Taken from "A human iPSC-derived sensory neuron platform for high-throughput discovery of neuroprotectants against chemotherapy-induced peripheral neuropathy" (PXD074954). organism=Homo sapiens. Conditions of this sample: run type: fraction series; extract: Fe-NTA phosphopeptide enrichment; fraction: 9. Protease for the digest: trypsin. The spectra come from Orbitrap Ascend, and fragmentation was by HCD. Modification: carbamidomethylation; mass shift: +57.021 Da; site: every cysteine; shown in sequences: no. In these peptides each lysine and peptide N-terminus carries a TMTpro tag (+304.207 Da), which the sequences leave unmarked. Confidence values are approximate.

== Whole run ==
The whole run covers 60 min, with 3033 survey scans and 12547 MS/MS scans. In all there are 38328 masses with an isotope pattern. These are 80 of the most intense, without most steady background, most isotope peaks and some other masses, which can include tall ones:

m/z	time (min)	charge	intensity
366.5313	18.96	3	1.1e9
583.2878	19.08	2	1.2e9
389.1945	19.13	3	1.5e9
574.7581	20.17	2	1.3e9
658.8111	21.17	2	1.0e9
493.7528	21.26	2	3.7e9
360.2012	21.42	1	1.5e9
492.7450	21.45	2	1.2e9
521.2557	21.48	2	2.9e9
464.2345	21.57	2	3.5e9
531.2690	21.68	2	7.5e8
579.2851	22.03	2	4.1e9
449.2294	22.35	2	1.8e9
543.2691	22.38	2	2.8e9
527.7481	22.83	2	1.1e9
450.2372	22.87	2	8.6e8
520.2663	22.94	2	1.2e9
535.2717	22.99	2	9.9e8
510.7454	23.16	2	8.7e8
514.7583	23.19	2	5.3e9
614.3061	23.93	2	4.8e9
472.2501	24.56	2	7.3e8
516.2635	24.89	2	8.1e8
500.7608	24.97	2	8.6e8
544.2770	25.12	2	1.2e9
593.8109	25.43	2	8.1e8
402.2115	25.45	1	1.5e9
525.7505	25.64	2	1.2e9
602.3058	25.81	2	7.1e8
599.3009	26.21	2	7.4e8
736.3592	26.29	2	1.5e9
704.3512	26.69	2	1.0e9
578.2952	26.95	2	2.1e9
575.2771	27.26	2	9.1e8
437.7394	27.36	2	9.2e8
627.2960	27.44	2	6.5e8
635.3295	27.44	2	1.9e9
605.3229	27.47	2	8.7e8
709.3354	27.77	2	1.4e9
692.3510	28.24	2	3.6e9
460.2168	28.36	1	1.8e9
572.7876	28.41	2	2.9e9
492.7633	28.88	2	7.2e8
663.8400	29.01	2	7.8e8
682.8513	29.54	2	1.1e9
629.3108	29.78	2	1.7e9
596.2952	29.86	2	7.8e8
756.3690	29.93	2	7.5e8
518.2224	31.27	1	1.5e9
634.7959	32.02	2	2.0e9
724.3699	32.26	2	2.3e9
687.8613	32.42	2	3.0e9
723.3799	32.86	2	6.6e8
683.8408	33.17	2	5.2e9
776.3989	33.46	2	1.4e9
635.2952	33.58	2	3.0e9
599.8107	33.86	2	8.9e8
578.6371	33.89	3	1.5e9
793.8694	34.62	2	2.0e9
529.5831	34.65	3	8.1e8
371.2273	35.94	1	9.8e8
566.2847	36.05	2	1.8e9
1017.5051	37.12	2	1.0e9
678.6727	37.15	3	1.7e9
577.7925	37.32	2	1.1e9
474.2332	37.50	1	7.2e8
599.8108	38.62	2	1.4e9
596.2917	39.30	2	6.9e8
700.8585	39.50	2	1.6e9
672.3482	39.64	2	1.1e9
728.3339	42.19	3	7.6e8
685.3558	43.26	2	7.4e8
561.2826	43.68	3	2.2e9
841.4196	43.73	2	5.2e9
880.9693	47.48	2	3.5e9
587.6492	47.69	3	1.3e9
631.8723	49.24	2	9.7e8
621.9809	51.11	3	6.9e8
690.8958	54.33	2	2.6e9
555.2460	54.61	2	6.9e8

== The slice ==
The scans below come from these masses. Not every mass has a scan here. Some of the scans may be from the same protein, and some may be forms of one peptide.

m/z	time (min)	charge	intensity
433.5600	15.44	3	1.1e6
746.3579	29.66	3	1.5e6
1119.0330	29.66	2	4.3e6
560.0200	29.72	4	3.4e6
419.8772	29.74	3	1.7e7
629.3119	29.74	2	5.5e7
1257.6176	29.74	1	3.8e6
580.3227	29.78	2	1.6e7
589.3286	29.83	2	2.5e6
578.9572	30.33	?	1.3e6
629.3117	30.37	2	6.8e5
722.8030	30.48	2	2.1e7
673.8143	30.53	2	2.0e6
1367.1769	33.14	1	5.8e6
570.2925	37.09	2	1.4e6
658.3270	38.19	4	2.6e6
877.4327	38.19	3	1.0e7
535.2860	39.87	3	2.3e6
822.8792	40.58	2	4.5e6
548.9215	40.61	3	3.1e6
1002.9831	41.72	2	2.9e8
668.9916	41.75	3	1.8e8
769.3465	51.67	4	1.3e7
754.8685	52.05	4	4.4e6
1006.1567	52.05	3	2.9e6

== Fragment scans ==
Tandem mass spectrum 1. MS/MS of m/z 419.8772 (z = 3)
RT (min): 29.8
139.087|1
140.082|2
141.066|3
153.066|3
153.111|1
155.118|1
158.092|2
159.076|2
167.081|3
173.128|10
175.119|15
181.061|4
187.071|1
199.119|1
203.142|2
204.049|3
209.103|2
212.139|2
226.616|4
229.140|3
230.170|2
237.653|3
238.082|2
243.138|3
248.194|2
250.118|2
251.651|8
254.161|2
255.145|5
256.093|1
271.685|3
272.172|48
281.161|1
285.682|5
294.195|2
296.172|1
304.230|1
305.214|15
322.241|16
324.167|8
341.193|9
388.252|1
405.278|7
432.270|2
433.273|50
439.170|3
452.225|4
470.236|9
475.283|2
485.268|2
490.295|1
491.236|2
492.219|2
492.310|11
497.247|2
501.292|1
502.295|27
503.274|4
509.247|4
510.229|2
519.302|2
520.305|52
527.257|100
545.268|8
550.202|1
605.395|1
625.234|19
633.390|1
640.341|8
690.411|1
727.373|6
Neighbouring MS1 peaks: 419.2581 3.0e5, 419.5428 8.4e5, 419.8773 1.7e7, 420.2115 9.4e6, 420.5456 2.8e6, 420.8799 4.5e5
What each peak is:
* 175.12 = y1+ +R
* 272.17 = y2+ +P
* 439.17 = y3+ +S(ph)
* 625.23 = y5+ +GE
* 433.27 = b1+ +Q
* 520.31 = b2+ +S
* 633.39 = b3+ +L
* 690.41 = b4+ +G
* 158.09 = y1-NH3+
* 254.16 = y2-H2O+
* 255.15 = y2-NH3+
* 341.19 = y3-H3PO4+
* 470.24 = y4-H3PO4+
* 550.20 = y4-H2O+
* 527.26 = y5-H3PO4+
* 640.34 = y6-H3PO4+
* 727.37 = y7-H3PO4+
* 502.30 = b2-H2O+
* 503.27 = b2-NH3+
* 405.28 = a1+
* 492.31 = a2+
* 605.40 = a3+
* 159.08 = int GE-CO
* 187.07 = int GE
* 305.21 = whole tag
Assignment: QSLGES(ph)PR
Conf.: high, 99%

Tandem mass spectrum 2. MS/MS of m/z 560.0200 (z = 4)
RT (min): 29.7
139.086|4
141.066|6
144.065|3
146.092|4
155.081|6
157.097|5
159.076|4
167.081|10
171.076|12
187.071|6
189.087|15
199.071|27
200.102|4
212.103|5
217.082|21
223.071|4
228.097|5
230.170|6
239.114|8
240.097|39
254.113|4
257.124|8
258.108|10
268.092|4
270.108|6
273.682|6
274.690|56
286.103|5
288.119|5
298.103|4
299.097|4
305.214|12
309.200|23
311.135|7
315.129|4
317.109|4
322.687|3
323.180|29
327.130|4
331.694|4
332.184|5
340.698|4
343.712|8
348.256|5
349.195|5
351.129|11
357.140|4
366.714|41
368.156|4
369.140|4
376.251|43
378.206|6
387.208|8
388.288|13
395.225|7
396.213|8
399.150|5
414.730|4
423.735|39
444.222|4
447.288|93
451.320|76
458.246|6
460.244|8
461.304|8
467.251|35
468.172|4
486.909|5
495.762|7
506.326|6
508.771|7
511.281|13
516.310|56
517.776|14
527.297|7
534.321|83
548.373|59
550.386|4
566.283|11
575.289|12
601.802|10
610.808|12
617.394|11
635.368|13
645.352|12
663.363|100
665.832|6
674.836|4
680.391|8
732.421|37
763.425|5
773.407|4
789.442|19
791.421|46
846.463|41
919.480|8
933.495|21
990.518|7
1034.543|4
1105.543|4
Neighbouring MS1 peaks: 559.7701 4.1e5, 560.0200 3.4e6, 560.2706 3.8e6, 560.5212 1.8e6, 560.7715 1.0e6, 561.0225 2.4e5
What each peak is:
* 451.32 = y1+ +K
* 548.37 = y2+ +P
* 274.69 = y2++
* 376.25 = b1+ +A
* 447.29 = b2+ +A
* 534.32 = b3+ +S
* 663.36 = b4+ +E
* 791.42 = b5+ +Q
* 919.48 = b6+ +Q
* 990.52 = b7+ +A
* 1105.54 = b8+ +D
* 617.39 = y3-H3PO4+
* 309.20 = y3-H3PO4++
* 732.42 = y4-H3PO4+
* 366.71 = y4-H3PO4++
* 789.44 = y5-H3PO4+
* 395.23 = y5-H3PO4++
* 846.46 = y6-H3PO4+
* 423.74 = y6-H3PO4++
* 933.50 = y7-H3PO4+
* 467.25 = y7-H3PO4++
* 1034.54 = y8-H3PO4+
* 517.78 = y8-H3PO4++
* 575.29 = y9-H3PO4++
* 610.81 = y10-H3PO4++
* 674.84 = y11-H3PO4++
* 516.31 = b3-H2O+
* 645.35 = b4-H2O+
* 773.41 = b5-H2O+
* 348.26 = a1+
* 506.33 = a3+
* 635.37 = a4+
* 763.43 = a5+
* 141.07 = int AS-H2O
* 159.08 = int AS
* 171.08 = int TS-H2O
* 187.07 = int AD
* 189.09 = int TS
* 199.07 = int SE-H2O
* 200.10 = int QA
* 217.08 = int SE
* 240.10 = int EQ-H2O
* 257.12 = int QQ
* 258.11 = int EQ
* 270.11 = int ASE-H2O
* 288.12 = int ASE
* 315.13 = int QAD
* 317.11 = int SGGD
* 305.21 = whole tag
Assignment: AASEQQADTSGGDS(ph)PK
Conf.: high, 99%

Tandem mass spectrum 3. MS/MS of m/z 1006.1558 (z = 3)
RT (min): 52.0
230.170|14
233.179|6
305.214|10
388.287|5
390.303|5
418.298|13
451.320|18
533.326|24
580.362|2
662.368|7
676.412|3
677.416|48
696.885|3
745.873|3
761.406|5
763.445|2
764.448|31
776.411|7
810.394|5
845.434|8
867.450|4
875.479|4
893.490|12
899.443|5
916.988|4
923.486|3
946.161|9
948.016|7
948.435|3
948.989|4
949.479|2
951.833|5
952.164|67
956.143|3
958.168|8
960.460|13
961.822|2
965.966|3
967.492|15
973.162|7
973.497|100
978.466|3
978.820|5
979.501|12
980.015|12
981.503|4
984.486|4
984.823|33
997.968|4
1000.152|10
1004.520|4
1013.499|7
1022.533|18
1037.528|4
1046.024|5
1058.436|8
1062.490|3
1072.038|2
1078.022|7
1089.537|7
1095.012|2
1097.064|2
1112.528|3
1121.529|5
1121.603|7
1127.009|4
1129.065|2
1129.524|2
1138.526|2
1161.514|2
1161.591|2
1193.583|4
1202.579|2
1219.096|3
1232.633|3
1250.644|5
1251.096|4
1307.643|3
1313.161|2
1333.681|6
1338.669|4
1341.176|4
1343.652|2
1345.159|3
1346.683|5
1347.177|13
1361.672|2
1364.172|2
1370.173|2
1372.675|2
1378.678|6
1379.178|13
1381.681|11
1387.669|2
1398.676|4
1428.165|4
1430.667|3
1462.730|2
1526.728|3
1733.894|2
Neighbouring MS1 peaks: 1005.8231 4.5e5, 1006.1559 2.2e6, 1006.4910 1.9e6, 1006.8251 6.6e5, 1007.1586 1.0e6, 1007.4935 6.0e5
What each peak is:
* 451.32 = y1+ +K
* 580.36 = y2+ +E
* 677.42 = y3+ +P
* 764.45 = y4+ +S
* 893.49 = y5+ +E
* 1022.53 = y6+ +E
* 1121.60 = y7+ +V
* 1250.64 = y8+ +E
* 1526.73 = y10+ +EM(ox)
* 980.02 = y11++ +K
* 1037.53 = y12++ +D
* 418.30 = b1+ +I
* 533.33 = b2+ +D
* 662.37 = b3+ +E
* 776.41 = b4+ +N
* 1058.44 = b6+ +S(ph)D
* 745.87 = b7++ +K
* 810.39 = b8++ +E
* 948.44 = b10++ +M(ox)E
* 997.97 = b11++ +V
* 1062.49 = b12++ +E
* 1127.01 = b13++ +E
* 875.48 = y5-H2O+
* 1004.52 = y6-H2O+
* 1232.63 = y8-H2O+
* 1333.68 = y9-CH4SO+
* 1462.73 = y10-CH4SO+
* 948.02 = y11-CH4SO++
* 1072.04 = y13-H3PO4++
* 1129.07 = y14-H3PO4++
* 1193.58 = y15-H3PO4++
* 1251.10 = y16-H3PO4++
* 845.43 = b5-H3PO4+
* 960.46 = b6-H3PO4+
* 696.89 = b7-H3PO4++
* 761.41 = b8-H3PO4++
* 899.44 = b10-H3PO4++
* 1013.50 = b12-H3PO4++
* 1078.02 = b13-H3PO4++
* 1121.53 = b14-H3PO4++
* 1161.51 = b14-H2O++
* 390.30 = a1+
* 973.50 = parent-H3PO4+++
* 984.82 = parent-CH4SO+++
* 1000.15 = parent-H2O+++
* 305.21 = whole tag
Assignment: IDENS(ph)DKEM(ox)EVEESPEK
Conf.: high, 99%

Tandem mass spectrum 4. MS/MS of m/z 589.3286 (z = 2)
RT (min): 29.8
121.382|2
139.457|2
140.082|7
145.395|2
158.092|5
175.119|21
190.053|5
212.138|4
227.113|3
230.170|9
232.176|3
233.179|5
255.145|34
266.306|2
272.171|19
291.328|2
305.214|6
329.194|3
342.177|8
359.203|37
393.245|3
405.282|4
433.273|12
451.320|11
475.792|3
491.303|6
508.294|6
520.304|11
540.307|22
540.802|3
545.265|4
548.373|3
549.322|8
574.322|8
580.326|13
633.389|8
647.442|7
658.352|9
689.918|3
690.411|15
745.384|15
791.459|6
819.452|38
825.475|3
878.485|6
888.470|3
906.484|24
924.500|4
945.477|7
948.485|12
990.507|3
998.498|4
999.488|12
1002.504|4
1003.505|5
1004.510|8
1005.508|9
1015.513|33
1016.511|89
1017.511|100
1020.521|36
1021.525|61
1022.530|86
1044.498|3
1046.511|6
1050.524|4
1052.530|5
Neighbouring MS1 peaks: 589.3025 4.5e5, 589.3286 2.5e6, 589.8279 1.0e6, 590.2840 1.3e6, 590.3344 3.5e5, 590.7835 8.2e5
Compared with scan 1, this peptide measures about 79.97 Da lighter. Shared peaks include scan 1's b1+, b2+, b3+, b4+, y1+ and y2+. Moved by the same mass: scan 1's y3+ to 359.20, y5+ to 545.27.
What each peak is:
* 175.12 = y1+ +R
* 272.17 = y2+ +P
* 359.20 = y3+ +S
* 545.27 = y5+ +GE
* 658.35 = y6+ +L
* 745.38 = y7+ +S
* 433.27 = b1+ +Q
* 520.30 = b2+ +S
* 633.39 = b3+ +L
* 690.41 = b4+ +G
* 819.45 = b5+ +E
* 906.48 = b6+ +S
* 158.09 = y1-NH3+
* 255.15 = y2-NH3+
* 342.18 = y3-NH3+
* 888.47 = b6-H2O+
* 405.28 = a1+
* 791.46 = a5+
* 878.49 = a6+
* 580.33 = parent-H2O++
* 305.21 = whole tag
Assignment: QSLGESPR
Conf.: high, 99%

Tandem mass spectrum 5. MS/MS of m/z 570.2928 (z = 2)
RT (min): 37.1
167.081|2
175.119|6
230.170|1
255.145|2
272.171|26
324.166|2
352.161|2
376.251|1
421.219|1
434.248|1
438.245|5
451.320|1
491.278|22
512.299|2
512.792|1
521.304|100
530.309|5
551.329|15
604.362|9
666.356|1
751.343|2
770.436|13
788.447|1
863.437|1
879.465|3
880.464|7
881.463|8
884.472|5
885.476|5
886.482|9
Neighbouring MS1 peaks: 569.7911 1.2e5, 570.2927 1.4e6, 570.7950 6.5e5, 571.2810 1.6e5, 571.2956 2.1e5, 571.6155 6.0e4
What each peak is:
* 175.12 = y1+ +R
* 272.17 = y2+ +P
* 376.25 = b1+ +A
* 491.28 = b2+ +D
* 604.36 = b3+ +I
* 255.15 = y2-NH3+
* 438.25 = y4-H3PO4+
* 551.33 = y5-H3PO4+
* 666.36 = y6-H3PO4+
* 770.44 = b5-H3PO4+
* 521.30 = parent-H3PO4++
Assignment: ADIPS(ph)PR
Conf.: low, 50%
Other candidates: ADLPS(ph)PR [low, 50%]
I/L variants: identical fragment masses.

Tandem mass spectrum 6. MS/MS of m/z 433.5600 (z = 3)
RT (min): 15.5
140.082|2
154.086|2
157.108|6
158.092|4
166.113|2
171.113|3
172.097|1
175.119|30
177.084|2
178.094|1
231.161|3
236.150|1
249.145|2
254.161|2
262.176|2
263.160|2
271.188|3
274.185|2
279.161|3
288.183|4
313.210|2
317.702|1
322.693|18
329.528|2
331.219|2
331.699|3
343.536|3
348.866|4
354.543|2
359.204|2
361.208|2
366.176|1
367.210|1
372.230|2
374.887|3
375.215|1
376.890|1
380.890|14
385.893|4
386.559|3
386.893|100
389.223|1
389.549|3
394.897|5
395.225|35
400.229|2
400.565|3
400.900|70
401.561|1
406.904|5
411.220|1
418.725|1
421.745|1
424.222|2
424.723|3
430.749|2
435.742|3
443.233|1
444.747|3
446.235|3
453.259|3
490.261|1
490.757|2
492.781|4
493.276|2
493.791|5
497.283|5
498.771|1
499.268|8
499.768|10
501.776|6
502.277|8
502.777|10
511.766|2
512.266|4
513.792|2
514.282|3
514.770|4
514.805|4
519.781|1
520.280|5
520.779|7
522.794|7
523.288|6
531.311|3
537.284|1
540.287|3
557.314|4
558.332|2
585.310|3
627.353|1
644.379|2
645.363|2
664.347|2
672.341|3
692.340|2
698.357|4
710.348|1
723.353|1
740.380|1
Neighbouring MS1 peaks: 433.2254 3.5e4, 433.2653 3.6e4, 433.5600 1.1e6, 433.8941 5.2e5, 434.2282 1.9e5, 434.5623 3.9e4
What each peak is:
* 175.12 = y1+ +R
* 331.22 = y2+ +R
* 166.11 = y2++
* 557.31 = y4+ +PE
* 279.16 = y4++
* 231.16 = b1++ +R
* 288.18 = b3++ +GG
* 157.11 = y1-H2O+
* 158.09 = y1-NH3+
* 313.21 = y2-H2O+
* 443.23 = y3-NH3+
* 540.29 = y4-NH3+
* 740.38 = y7-H3PO4+
* 558.33 = b3-NH3+
* 644.38 = b4-H3PO4+
* 322.69 = b4-H3PO4++
* 435.74 = b6-H3PO4++
* 513.79 = b7-H3PO4++
* 400.90 = parent-H3PO4+++
Assignment: RGGS(ph)PERR
Conf.: high, 98%

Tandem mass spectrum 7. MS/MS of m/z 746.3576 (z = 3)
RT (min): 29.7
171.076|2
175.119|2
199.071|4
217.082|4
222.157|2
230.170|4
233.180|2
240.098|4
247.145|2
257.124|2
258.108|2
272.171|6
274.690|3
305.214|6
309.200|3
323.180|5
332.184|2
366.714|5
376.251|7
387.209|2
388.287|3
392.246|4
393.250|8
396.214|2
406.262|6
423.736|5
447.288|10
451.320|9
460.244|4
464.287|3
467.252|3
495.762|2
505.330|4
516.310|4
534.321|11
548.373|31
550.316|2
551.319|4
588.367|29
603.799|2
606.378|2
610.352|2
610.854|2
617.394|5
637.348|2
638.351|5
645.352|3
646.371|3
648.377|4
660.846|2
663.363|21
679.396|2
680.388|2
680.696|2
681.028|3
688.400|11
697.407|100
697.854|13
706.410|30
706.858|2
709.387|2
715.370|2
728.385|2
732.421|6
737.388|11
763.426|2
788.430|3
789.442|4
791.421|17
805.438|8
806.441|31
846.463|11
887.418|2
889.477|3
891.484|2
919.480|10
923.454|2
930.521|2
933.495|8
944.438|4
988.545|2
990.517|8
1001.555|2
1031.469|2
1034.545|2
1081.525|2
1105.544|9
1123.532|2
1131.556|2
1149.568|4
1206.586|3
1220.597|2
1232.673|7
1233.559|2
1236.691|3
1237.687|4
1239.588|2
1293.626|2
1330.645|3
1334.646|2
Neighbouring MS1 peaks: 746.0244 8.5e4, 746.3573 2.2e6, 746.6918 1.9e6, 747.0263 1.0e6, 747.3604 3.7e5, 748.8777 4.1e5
The same neutral mass as scan 2, at another charge and at about the same time. The peaks in common include scan 2's b4+, b5+, b6+, b7+, b8+, y1+, y2+ and y2++.
What each peak is:
* 451.32 = y1+ +K
* 548.37 = y2+ +P
* 274.69 = y2++
* 715.37 = y3+ +S(ph)
* 887.42 = y5+ +GD
* 944.44 = y6+ +G
* 1031.47 = y7+ +S
* 376.25 = b1+ +A
* 447.29 = b2+ +A
* 534.32 = b3+ +S
* 663.36 = b4+ +E
* 791.42 = b5+ +Q
* 919.48 = b6+ +Q
* 990.52 = b7+ +A
* 1105.54 = b8+ +D
* 1206.59 = b9+ +T
* 1293.63 = b10+ +S
* 617.39 = y3-H3PO4+
* 309.20 = y3-H3PO4++
* 732.42 = y4-H3PO4+
* 366.71 = y4-H3PO4++
* 789.44 = y5-H3PO4+
* 846.46 = y6-H3PO4+
* 423.74 = y6-H3PO4++
* 933.50 = y7-H3PO4+
* 467.25 = y7-H3PO4++
* 1034.55 = y8-H3PO4+
* 1149.57 = y9-H3PO4+
* 1220.60 = y10-H3PO4+
* 516.31 = b3-H2O+
* 645.35 = b4-H2O+
* 763.43 = a5+
* 891.48 = a6+
* 305.21 = whole tag
Assignment: AASEQQADTSGGDS(ph)PK
Conf.: high, 99%

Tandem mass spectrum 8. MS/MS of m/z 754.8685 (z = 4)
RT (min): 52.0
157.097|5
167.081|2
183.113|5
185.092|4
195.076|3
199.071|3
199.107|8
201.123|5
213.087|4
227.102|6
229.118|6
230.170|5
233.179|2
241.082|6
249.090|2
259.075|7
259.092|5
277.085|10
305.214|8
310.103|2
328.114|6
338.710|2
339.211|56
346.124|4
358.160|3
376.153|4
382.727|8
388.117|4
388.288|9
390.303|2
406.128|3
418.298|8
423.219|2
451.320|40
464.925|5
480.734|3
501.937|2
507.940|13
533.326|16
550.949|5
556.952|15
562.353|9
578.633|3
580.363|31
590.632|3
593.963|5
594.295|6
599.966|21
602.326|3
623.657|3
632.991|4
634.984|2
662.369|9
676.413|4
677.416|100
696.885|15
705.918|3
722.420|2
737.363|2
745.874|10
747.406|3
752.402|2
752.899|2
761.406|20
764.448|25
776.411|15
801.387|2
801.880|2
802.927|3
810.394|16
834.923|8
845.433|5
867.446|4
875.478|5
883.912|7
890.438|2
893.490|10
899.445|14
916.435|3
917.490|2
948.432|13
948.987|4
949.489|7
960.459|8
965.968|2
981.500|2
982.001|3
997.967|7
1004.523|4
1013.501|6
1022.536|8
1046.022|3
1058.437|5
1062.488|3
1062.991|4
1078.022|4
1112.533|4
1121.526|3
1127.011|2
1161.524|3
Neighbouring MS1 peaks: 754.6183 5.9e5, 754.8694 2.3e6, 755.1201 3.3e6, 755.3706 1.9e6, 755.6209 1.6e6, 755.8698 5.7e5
Same neutral mass as scan 3, in a different charge state and at about the same time. Shared peaks include scan 3's b12++, b13++, y1+, y2+, y3+, y4+, y5+ and y6+.
What each peak is:
* 451.32 = y1+ +K
* 580.36 = y2+ +E
* 677.42 = y3+ +P
* 339.21 = y3++
* 764.45 = y4+ +S
* 382.73 = y4++
* 893.49 = y5+ +E
* 1022.54 = y6+ +E
* 418.30 = b1+ +I
* 533.33 = b2+ +D
* 662.37 = b3+ +E
* 776.41 = b4+ +N
* 1058.44 = b6+ +S(ph)D
* 745.87 = b7++ +K
* 810.39 = b8++ +E
* 883.91 = b9++ +M(ox)
* 948.43 = b10++ +E
* 997.97 = b11++ +V
* 1062.49 = b12++ +E
* 1127.01 = b13++ +E
* 562.35 = y2-H2O+
* 875.48 = y5-H2O+
* 1004.52 = y6-H2O+
* 845.43 = b5-H3PO4+
* 960.46 = b6-H3PO4+
* 696.89 = b7-H3PO4++
* 737.36 = b7-NH3++
* 761.41 = b8-H3PO4++
* 801.39 = b8-H2O++
* 801.88 = b8-NH3++
* 834.92 = b9-H3PO4++
* 899.45 = b10-H3PO4++
* 948.99 = b11-H3PO4++
* 1013.50 = b12-H3PO4++
* 1078.02 = b13-H3PO4++
* 1161.52 = b14-H2O++
* 390.30 = a1+
* 157.10 = int SP-CO
* 167.08 = int SP-H2O
* 185.09 = int SP
* 199.11 = int PE-CO
* 201.12 = int EV-CO
* 227.10 = int PE
* 229.12 = int EV
* 241.08 = int EE-H2O
* 249.09 = int EM(ox)-CO
* 259.08 = int EM(ox)-H2O
* 259.09 = int EE
* 277.09 = int EM(ox)
* 328.11 = int EES-H2O
* 346.12 = int EES
* 358.16 = int EVE
* 376.15 = int M(ox)EV
* 388.12 = int EM(ox)E-H2O
* 406.13 = int EM(ox)E
* 305.21 = whole tag
* 949.49 = b11-H3PO4++ isotope
* 1062.99 = b12++ isotope
Assignment: IDENS(ph)DKEM(ox)EVEESPEK
Conf.: high, 99%

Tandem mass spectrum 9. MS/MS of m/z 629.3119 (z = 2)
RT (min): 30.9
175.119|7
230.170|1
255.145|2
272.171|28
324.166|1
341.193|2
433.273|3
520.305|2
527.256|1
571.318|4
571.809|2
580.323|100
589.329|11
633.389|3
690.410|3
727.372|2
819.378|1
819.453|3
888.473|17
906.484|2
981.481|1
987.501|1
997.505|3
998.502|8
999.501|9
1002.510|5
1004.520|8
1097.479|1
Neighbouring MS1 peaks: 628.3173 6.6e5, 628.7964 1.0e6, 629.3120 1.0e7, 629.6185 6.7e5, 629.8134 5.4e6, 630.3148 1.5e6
The same neutral mass as scan 1, in a different charge state. Shared peaks include scan 1's b1+, b2+, b3+, b4+, y1+ and y2+.
What each peak is:
* 175.12 = y1+ +R
* 272.17 = y2+ +P
* 433.27 = b1+ +Q
* 520.31 = b2+ +S
* 633.39 = b3+ +L
* 690.41 = b4+ +G
* 819.45 = b5+ +E
* 255.15 = y2-NH3+
* 341.19 = y3-H3PO4+
* 527.26 = y5-H3PO4+
* 727.37 = y7-H3PO4+
* 888.47 = b6-H3PO4+
* 580.32 = parent-H3PO4++
Assignment: QSLGES(ph)PR
Conf.: high, 99%

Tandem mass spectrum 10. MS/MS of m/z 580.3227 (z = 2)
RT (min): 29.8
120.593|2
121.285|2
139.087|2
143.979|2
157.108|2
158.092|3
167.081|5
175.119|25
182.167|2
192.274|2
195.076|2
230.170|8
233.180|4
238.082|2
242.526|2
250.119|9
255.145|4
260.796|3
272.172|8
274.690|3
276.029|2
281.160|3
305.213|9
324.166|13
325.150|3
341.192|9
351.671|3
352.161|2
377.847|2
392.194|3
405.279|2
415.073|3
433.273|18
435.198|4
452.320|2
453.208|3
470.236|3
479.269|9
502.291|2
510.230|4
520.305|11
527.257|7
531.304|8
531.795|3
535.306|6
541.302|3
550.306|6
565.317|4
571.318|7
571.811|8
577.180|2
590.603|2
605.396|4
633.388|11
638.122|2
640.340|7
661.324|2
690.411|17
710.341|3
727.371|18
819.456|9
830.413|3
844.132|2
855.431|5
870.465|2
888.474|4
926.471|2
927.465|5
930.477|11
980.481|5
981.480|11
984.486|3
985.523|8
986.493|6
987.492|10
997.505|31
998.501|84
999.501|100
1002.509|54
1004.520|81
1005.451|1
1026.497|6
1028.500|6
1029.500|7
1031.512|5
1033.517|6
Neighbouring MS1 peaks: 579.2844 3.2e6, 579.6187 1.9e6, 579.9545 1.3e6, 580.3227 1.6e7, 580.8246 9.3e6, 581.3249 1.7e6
Relative to scan 4, this peptide measures about 18.01 Da lighter. The peaks in common include scan 4's b1+, b2+, b3+, b4+, b5+, y1+ and y2+. Shifted by that mass: scan 4's b6+ to 888.47, y3+ to 341.19, y5+ to 527.26, y6+ to 640.34, y7+ to 727.37.
What each peak is:
* 175.12 = y1+ +R
* 272.17 = y2+ +P
* 341.19 = y3+ +S(-h2o)
* 470.24 = y4+ +E
* 527.26 = y5+ +G
* 640.34 = y6+ +L
* 727.37 = y7+ +S
* 433.27 = b1+ +Q
* 520.31 = b2+ +S
* 633.39 = b3+ +L
* 690.41 = b4+ +G
* 819.46 = b5+ +E
* 888.47 = b6+ +S(-h2o)
* 985.52 = b7+ +P
* 157.11 = y1-H2O+
* 158.09 = y1-NH3+
* 255.15 = y2-NH3+
* 324.17 = y3-NH3+
* 453.21 = y4-NH3+
* 510.23 = y5-NH3+
* 710.34 = y7-NH3+
* 502.29 = b2-H2O+
* 870.47 = b6-H2O+
* 405.28 = a1+
* 605.40 = a3+
* 571.32 = parent-H2O++
* 571.81 = parent-NH3++
* 305.21 = whole tag
Assignment: QSLGES(-h2o)PR
Conf.: fairly high, 90%

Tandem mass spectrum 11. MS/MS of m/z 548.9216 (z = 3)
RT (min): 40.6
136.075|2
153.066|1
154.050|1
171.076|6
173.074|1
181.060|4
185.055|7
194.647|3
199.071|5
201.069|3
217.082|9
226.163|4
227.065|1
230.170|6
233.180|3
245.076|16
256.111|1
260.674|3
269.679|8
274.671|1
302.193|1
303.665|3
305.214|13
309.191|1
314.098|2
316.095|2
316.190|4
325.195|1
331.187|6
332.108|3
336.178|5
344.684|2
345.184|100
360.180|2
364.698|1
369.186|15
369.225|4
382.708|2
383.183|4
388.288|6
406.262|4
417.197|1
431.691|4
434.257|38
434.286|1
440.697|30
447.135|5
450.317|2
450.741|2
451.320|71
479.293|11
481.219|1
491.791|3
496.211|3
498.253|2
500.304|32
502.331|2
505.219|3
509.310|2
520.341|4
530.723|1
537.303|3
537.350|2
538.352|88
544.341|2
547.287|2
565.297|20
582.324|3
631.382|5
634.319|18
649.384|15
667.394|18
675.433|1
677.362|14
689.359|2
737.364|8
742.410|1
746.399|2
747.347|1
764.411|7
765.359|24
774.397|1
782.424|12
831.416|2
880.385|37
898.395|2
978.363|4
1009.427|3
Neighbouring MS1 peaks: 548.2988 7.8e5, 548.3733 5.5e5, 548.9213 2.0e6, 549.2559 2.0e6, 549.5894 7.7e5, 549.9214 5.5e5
What each peak is:
* 451.32 = y1+ +K
* 226.16 = y1++
* 538.35 = y2+ +S
* 269.68 = y2++
* 667.39 = y3+ +E
* 782.42 = y4+ +D
* 434.26 = b1+ +E
* 565.30 = b2+ +M
* 978.36 = b5+ +S(ph)MD
* 520.34 = y2-H2O+
* 260.67 = y2-H2O++
* 649.38 = y3-H2O+
* 325.20 = y3-H2O++
* 764.41 = y4-H2O+
* 382.71 = y4-H2O++
* 547.29 = b2-H2O+
* 634.32 = b3-H3PO4+
* 765.36 = b4-H3PO4+
* 880.39 = b5-H3PO4+
* 1009.43 = b6-H3PO4+
* 406.26 = a1+
* 537.30 = a2+
* 199.07 = int ES-H2O
* 217.08 = int ES
* 227.07 = int DE-H2O
* 245.08 = int DE
* 314.10 = int DES-H2O
* 332.11 = int DES
* 305.21 = whole tag
Assignment: EMS(ph)MDESK
Conf.: high, 99%

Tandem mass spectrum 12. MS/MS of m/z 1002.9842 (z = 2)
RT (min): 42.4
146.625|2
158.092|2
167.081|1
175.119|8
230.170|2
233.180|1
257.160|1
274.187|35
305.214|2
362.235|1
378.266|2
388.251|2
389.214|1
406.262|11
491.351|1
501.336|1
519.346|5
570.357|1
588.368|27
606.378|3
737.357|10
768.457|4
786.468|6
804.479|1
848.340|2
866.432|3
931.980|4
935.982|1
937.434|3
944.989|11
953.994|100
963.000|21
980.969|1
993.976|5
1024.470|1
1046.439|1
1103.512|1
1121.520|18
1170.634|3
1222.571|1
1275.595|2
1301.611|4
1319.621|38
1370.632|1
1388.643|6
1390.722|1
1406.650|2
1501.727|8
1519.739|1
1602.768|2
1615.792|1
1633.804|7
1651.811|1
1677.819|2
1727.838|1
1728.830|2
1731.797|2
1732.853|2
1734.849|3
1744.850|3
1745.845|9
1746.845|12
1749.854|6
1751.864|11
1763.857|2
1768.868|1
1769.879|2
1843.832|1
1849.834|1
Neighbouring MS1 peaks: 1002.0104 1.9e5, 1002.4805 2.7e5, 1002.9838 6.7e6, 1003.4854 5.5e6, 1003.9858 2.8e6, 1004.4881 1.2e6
What each peak is:
* 175.12 = y1+ +R
* 274.19 = y2+ +V
* 389.21 = y3+ +D
* 737.36 = y6+ +GYQ
* 937.43 = y8+ +AE
* 1024.47 = y9+ +S
* 1121.52 = y10+ +P
* 1222.57 = y11+ +T
* 1319.62 = y12+ +P
* 406.26 = b1+ +T
* 519.35 = b2+ +L
* 158.09 = y1-NH3+
* 257.16 = y2-NH3+
* 1103.51 = y10-H2O+
* 1301.61 = y12-H2O+
* 1388.64 = y13-H3PO4+
* 1501.73 = y14-H3PO4+
* 501.34 = b2-H2O+
* 588.37 = b3-H3PO4+
* 786.47 = b5-H3PO4+
* 866.43 = b5-H2O+
* 1170.63 = b9-H3PO4+
* 1390.72 = b11-H3PO4+
* 1633.80 = b13-H3PO4+
* 378.27 = a1+
* 491.35 = a2+
* 953.99 = parent-H3PO4++
* 993.98 = parent-H2O++
* 305.21 = whole tag
Assignment: TLS(ph)PTPSAEGYQDVR
Conf.: high, 98%

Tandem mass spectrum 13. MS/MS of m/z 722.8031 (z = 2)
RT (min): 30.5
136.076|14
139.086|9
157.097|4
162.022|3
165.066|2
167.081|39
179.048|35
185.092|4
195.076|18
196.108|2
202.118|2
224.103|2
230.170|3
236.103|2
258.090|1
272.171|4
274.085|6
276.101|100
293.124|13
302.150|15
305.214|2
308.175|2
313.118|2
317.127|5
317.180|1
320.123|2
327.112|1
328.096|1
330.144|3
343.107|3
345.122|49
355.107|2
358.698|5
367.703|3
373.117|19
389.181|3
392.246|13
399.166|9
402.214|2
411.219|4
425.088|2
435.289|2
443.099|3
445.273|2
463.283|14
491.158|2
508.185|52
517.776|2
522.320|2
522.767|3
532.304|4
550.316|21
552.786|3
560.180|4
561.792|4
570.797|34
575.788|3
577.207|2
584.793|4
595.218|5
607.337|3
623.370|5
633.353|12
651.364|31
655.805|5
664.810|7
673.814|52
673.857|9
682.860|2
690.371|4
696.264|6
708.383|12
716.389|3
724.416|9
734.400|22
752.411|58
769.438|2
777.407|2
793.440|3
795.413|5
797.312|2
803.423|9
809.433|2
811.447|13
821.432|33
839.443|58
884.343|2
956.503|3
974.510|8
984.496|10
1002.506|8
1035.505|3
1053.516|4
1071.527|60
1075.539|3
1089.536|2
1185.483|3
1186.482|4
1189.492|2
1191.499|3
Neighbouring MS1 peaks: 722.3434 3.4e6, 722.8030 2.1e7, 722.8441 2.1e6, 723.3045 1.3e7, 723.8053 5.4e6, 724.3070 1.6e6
What each peak is:
* 179.05 = y1+ +C
* 276.10 = y2+ +P
* 443.10 = y3+ +S(ph)
* 392.25 = b1+ +S
* 463.28 = b2+ +A
* 550.32 = b3+ +S
* 651.36 = b4+ +T
* 752.41 = b5+ +T
* 839.44 = b6+ +S
* 1002.51 = b7+ +Y
* 258.09 = y2-H2O+
* 345.12 = y3-H3PO4+
* 425.09 = y3-H2O+
* 508.19 = y4-H3PO4+
* 595.22 = y5-H3PO4+
* 696.26 = y6-H3PO4+
* 797.31 = y7-H3PO4+
* 884.34 = y8-H3PO4+
* 445.27 = b2-H2O+
* 532.30 = b3-H2O+
* 633.35 = b4-H2O+
* 734.40 = b5-H2O+
* 821.43 = b6-H2O+
* 984.50 = b7-H2O+
* 1071.53 = b8-H3PO4+
* 435.29 = a2+
* 522.32 = a3+
* 623.37 = a4+
* 724.42 = a5+
* 811.45 = a6+
* 974.51 = a7+
* 673.81 = parent-H3PO4++
* 136.08 = imm. Y
* 305.21 = whole tag
Assignment: SASTTSYS(ph)PC
Conf.: high, 99%

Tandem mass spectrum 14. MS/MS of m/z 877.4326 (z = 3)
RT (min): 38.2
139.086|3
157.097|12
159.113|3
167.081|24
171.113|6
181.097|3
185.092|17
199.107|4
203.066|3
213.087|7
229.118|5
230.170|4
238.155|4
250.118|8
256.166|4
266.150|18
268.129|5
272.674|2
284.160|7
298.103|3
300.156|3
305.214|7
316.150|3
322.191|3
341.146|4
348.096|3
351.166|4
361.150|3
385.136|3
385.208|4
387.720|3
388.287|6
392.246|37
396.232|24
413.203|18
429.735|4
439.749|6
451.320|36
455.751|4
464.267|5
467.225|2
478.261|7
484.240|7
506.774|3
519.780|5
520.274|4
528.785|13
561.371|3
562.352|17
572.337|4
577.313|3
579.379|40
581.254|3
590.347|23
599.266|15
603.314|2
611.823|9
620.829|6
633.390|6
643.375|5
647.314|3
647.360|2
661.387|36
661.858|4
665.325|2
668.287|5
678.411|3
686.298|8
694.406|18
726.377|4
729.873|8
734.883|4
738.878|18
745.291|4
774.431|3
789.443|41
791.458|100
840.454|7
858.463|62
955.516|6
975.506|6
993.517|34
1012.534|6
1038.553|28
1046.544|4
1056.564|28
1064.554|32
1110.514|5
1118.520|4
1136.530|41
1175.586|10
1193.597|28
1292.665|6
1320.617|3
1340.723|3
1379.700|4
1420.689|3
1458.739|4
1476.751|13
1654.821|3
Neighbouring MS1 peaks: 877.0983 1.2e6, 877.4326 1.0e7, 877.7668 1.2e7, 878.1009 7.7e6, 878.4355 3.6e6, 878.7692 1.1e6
What each peak is:
* 451.32 = y1+ +K
* 579.38 = y2+ +Q
* 694.41 = y3+ +D
* 791.46 = y4+ +P
* 396.23 = y4++
* 439.75 = y5++ +S
* 993.52 = y6+ +D
* 1064.55 = y7+ +A
* 1193.60 = y8+ +E
* 1292.67 = y9+ +V
* 1379.70 = y10+ +S
* 1476.75 = y11+ +P
* 738.88 = y11++
* 392.25 = b1+ +S
* 590.35 = b3+ +PT
* 661.39 = b4+ +A
* 789.44 = b5+ +Q
* 561.37 = y2-H2O+
* 774.43 = y4-NH3+
* 387.72 = y4-NH3++
* 975.51 = y6-H2O+
* 1046.54 = y7-H2O+
* 1175.59 = y8-H2O+
* 1458.74 = y11-H2O+
* 729.87 = y11-H2O++
* 572.34 = b3-H2O+
* 643.38 = b4-H2O+
* 858.46 = b6-H3PO4+
* 955.52 = b7-H3PO4+
* 1056.56 = b8-H3PO4+
* 1136.53 = b8-H2O+
* 1320.62 = b10-H2O+
* 1654.82 = b14-H3PO4+
* 562.35 = a3+
* 633.39 = a4+
* 157.10 = int PS-CO
* 167.08 = int PS-H2O
* 171.11 = int PT-CO
* 181.10 = int PT-H2O
* 185.09 = int PS
* 199.11 = int PT
* 203.07 = int DS
* 213.09 = int PD
* 229.12 = int VE
* 266.15 = int PSV-H2O
* 284.16 = int PSV
* 300.16 = int VEA
* 316.15 = int SVE
* 341.15 = int PDQ
* 385.21 = int TPSV
* 413.20 = int PSVE
* 484.24 = int PSVEA
* 599.27 = int PSVEAD
* 305.21 = whole tag
Assignment: SPTAQS(ph)PTPSVEADSPDQK
Conf.: high, 99%

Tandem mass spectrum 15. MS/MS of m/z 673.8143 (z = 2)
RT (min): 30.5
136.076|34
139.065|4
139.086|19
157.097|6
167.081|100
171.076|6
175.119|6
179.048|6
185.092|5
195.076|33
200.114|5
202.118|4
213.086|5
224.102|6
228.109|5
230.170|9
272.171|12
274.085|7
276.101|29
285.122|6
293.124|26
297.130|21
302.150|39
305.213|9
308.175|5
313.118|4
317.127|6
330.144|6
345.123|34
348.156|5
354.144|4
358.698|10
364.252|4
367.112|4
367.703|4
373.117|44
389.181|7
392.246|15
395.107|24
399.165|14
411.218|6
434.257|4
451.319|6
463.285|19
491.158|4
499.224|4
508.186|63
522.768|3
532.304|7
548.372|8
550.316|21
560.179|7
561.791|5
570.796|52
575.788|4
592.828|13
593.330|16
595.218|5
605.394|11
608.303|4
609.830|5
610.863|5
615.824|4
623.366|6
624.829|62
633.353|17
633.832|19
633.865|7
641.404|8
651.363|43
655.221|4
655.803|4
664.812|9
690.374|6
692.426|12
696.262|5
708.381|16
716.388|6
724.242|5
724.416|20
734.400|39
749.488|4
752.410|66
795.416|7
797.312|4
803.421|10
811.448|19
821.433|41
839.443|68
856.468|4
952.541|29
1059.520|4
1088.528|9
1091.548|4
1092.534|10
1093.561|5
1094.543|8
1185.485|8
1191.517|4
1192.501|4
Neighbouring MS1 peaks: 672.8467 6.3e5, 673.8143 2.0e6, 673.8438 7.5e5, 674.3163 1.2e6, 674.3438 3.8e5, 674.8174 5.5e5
What each peak is:
* 179.05 = y1+ +C
* 276.10 = y2+ +P
* 345.12 = y3+ +S(-h2o)
* 508.19 = y4+ +Y
* 595.22 = y5+ +S
* 696.26 = y6+ +T
* 797.31 = y7+ +T
* 392.25 = b1+ +S
* 463.29 = b2+ +A
* 550.32 = b3+ +S
* 651.36 = b4+ +T
* 752.41 = b5+ +T
* 839.44 = b6+ +S
* 532.30 = b3-H2O+
* 633.35 = b4-H2O+
* 734.40 = b5-H2O+
* 821.43 = b6-H2O+
* 364.25 = a1+
* 623.37 = a4+
* 724.42 = a5+
* 811.45 = a6+
* 664.81 = parent-H2O++
* 330.14 = int YS(-h2o)P
* 136.08 = imm. Y
* 305.21 = whole tag
Assignment: SASTTSYS(-h2o)PC
Conf.: very low, 35%
Other candidates: SASTT(-h2o)SYSPC [very low, 30%]; SASTTS(-h2o)YSPC [very low, 20%]
The peaks do not settle the modification site.

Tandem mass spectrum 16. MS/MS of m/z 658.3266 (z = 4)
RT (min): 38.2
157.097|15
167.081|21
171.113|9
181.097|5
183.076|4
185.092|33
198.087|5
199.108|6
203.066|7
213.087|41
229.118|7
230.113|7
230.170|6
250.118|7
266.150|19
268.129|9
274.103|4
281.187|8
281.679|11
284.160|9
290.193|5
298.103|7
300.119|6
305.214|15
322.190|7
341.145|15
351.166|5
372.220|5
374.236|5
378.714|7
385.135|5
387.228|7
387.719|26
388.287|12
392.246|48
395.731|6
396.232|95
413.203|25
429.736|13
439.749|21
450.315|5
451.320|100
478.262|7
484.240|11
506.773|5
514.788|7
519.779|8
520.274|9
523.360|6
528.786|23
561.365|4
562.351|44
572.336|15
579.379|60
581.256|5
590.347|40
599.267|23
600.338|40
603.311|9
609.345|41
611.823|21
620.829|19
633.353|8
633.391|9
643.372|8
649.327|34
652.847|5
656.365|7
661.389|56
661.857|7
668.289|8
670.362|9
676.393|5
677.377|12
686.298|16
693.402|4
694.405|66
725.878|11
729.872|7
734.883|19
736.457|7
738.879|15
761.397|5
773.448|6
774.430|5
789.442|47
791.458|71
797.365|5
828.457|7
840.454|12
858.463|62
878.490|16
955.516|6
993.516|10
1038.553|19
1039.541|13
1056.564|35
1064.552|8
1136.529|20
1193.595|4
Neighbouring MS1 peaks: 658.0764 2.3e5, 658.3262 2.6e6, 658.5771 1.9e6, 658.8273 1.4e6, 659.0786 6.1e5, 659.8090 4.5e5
The same neutral mass as scan 14, in a different charge state and at about the same time. Shared peaks include that scan's y3+, y4+, y4++, y5++, y6+, y7+, y8+ and y11++.
What each peak is:
* 451.32 = y1+ +K
* 579.38 = y2+ +Q
* 290.19 = y2++
* 694.41 = y3+ +D
* 791.46 = y4+ +P
* 396.23 = y4++
* 878.49 = y5+ +S
* 439.75 = y5++
* 993.52 = y6+ +D
* 1064.55 = y7+ +A
* 1193.60 = y8+ +E
* 738.88 = y11++ +PSV
* 392.25 = b1+ +S
* 590.35 = b3+ +PT
* 661.39 = b4+ +A
* 789.44 = b5+ +Q
* 561.37 = y2-H2O+
* 281.68 = y2-NH3++
* 676.39 = y3-H2O+
* 677.38 = y3-NH3+
* 773.45 = y4-H2O+
* 774.43 = y4-NH3+
* 387.23 = y4-H2O++
* 387.72 = y4-NH3++
* 729.87 = y11-H2O++
* 572.34 = b3-H2O+
* 643.37 = b4-H2O+
* 858.46 = b6-H3PO4+
* 955.52 = b7-H3PO4+
* 1056.56 = b8-H3PO4+
* 1136.53 = b8-H2O+
* 562.35 = a3+
* 633.39 = a4+
* 157.10 = int PS-CO
* 167.08 = int PS-H2O
* 171.11 = int PT-CO
* 181.10 = int PT-H2O
* 185.09 = int PS
* 199.11 = int PT
* 203.07 = int DS
* 213.09 = int PD
* 229.12 = int VE
* 266.15 = int PSV-H2O
* 274.10 = int ADS
* 284.16 = int PSV
* 300.12 = int DSP
* 341.15 = int PDQ
* 413.20 = int PSVE
* 484.24 = int PSVEA
* 599.27 = int PSVEAD
* 305.21 = whole tag
Assignment: SPTAQS(ph)PTPSVEADSPDQK
Conf.: high, 99%

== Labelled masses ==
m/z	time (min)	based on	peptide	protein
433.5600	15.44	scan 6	RGGS(ph)PERR	MAGI1
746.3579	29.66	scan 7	AASEQQADTSGGDS(ph)PK	FOXK1
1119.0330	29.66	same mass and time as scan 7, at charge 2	AASEQQADTSGGDS(ph)PK	FOXK1
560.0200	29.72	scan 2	AASEQQADTSGGDS(ph)PK	FOXK1
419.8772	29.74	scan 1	QSLGES(ph)PR	ABLIM1
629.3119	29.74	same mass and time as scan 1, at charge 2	QSLGES(ph)PR	ABLIM1
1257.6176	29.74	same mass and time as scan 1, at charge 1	QSLGES(ph)PR	ABLIM1
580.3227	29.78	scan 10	QSLGES(-h2o)PR	ABLIM1
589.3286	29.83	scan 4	QSLGESPR	ABLIM1
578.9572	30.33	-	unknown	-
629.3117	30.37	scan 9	QSLGES(ph)PR	ABLIM1
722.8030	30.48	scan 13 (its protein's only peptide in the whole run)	SASTTSYS(ph)PC	RCOR3 (rests on one peptide)
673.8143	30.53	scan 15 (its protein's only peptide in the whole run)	SASTTSYS(-h2o)PC (site uncertain)	RCOR3 (rests on one peptide)
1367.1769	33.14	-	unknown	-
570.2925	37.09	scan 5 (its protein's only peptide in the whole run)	ADIPS(ph)PR (I or L uncertain)	ENC1 (or a close relative) (rests on one peptide)
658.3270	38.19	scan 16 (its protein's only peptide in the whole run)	SPTAQS(ph)PTPSVEADSPDQK	GRAMD2B (rests on one peptide)
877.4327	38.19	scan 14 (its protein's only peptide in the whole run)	SPTAQS(ph)PTPSVEADSPDQK	GRAMD2B (rests on one peptide)
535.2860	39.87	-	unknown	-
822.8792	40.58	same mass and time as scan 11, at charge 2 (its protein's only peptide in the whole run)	EMS(ph)MDESK	LMOD1 (rests on one peptide)
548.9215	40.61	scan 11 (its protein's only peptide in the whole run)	EMS(ph)MDESK	LMOD1 (rests on one peptide)
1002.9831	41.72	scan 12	TLS(ph)PTPSAEGYQDVR	ABLIM1
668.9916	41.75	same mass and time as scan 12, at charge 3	TLS(ph)PTPSAEGYQDVR	ABLIM1
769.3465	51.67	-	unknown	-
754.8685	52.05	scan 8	IDENS(ph)DKEM(ox)EVEESPEK	FNBP4
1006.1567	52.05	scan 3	IDENS(ph)DKEM(ox)EVEESPEK	FNBP4

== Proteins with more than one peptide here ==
- Scans 1, 4, 9, 10 and 12: 2 peptides of Actin-binding LIM protein 1 (ABLIM1, O14639). These scans cover residues 421-443 of its 778 residues.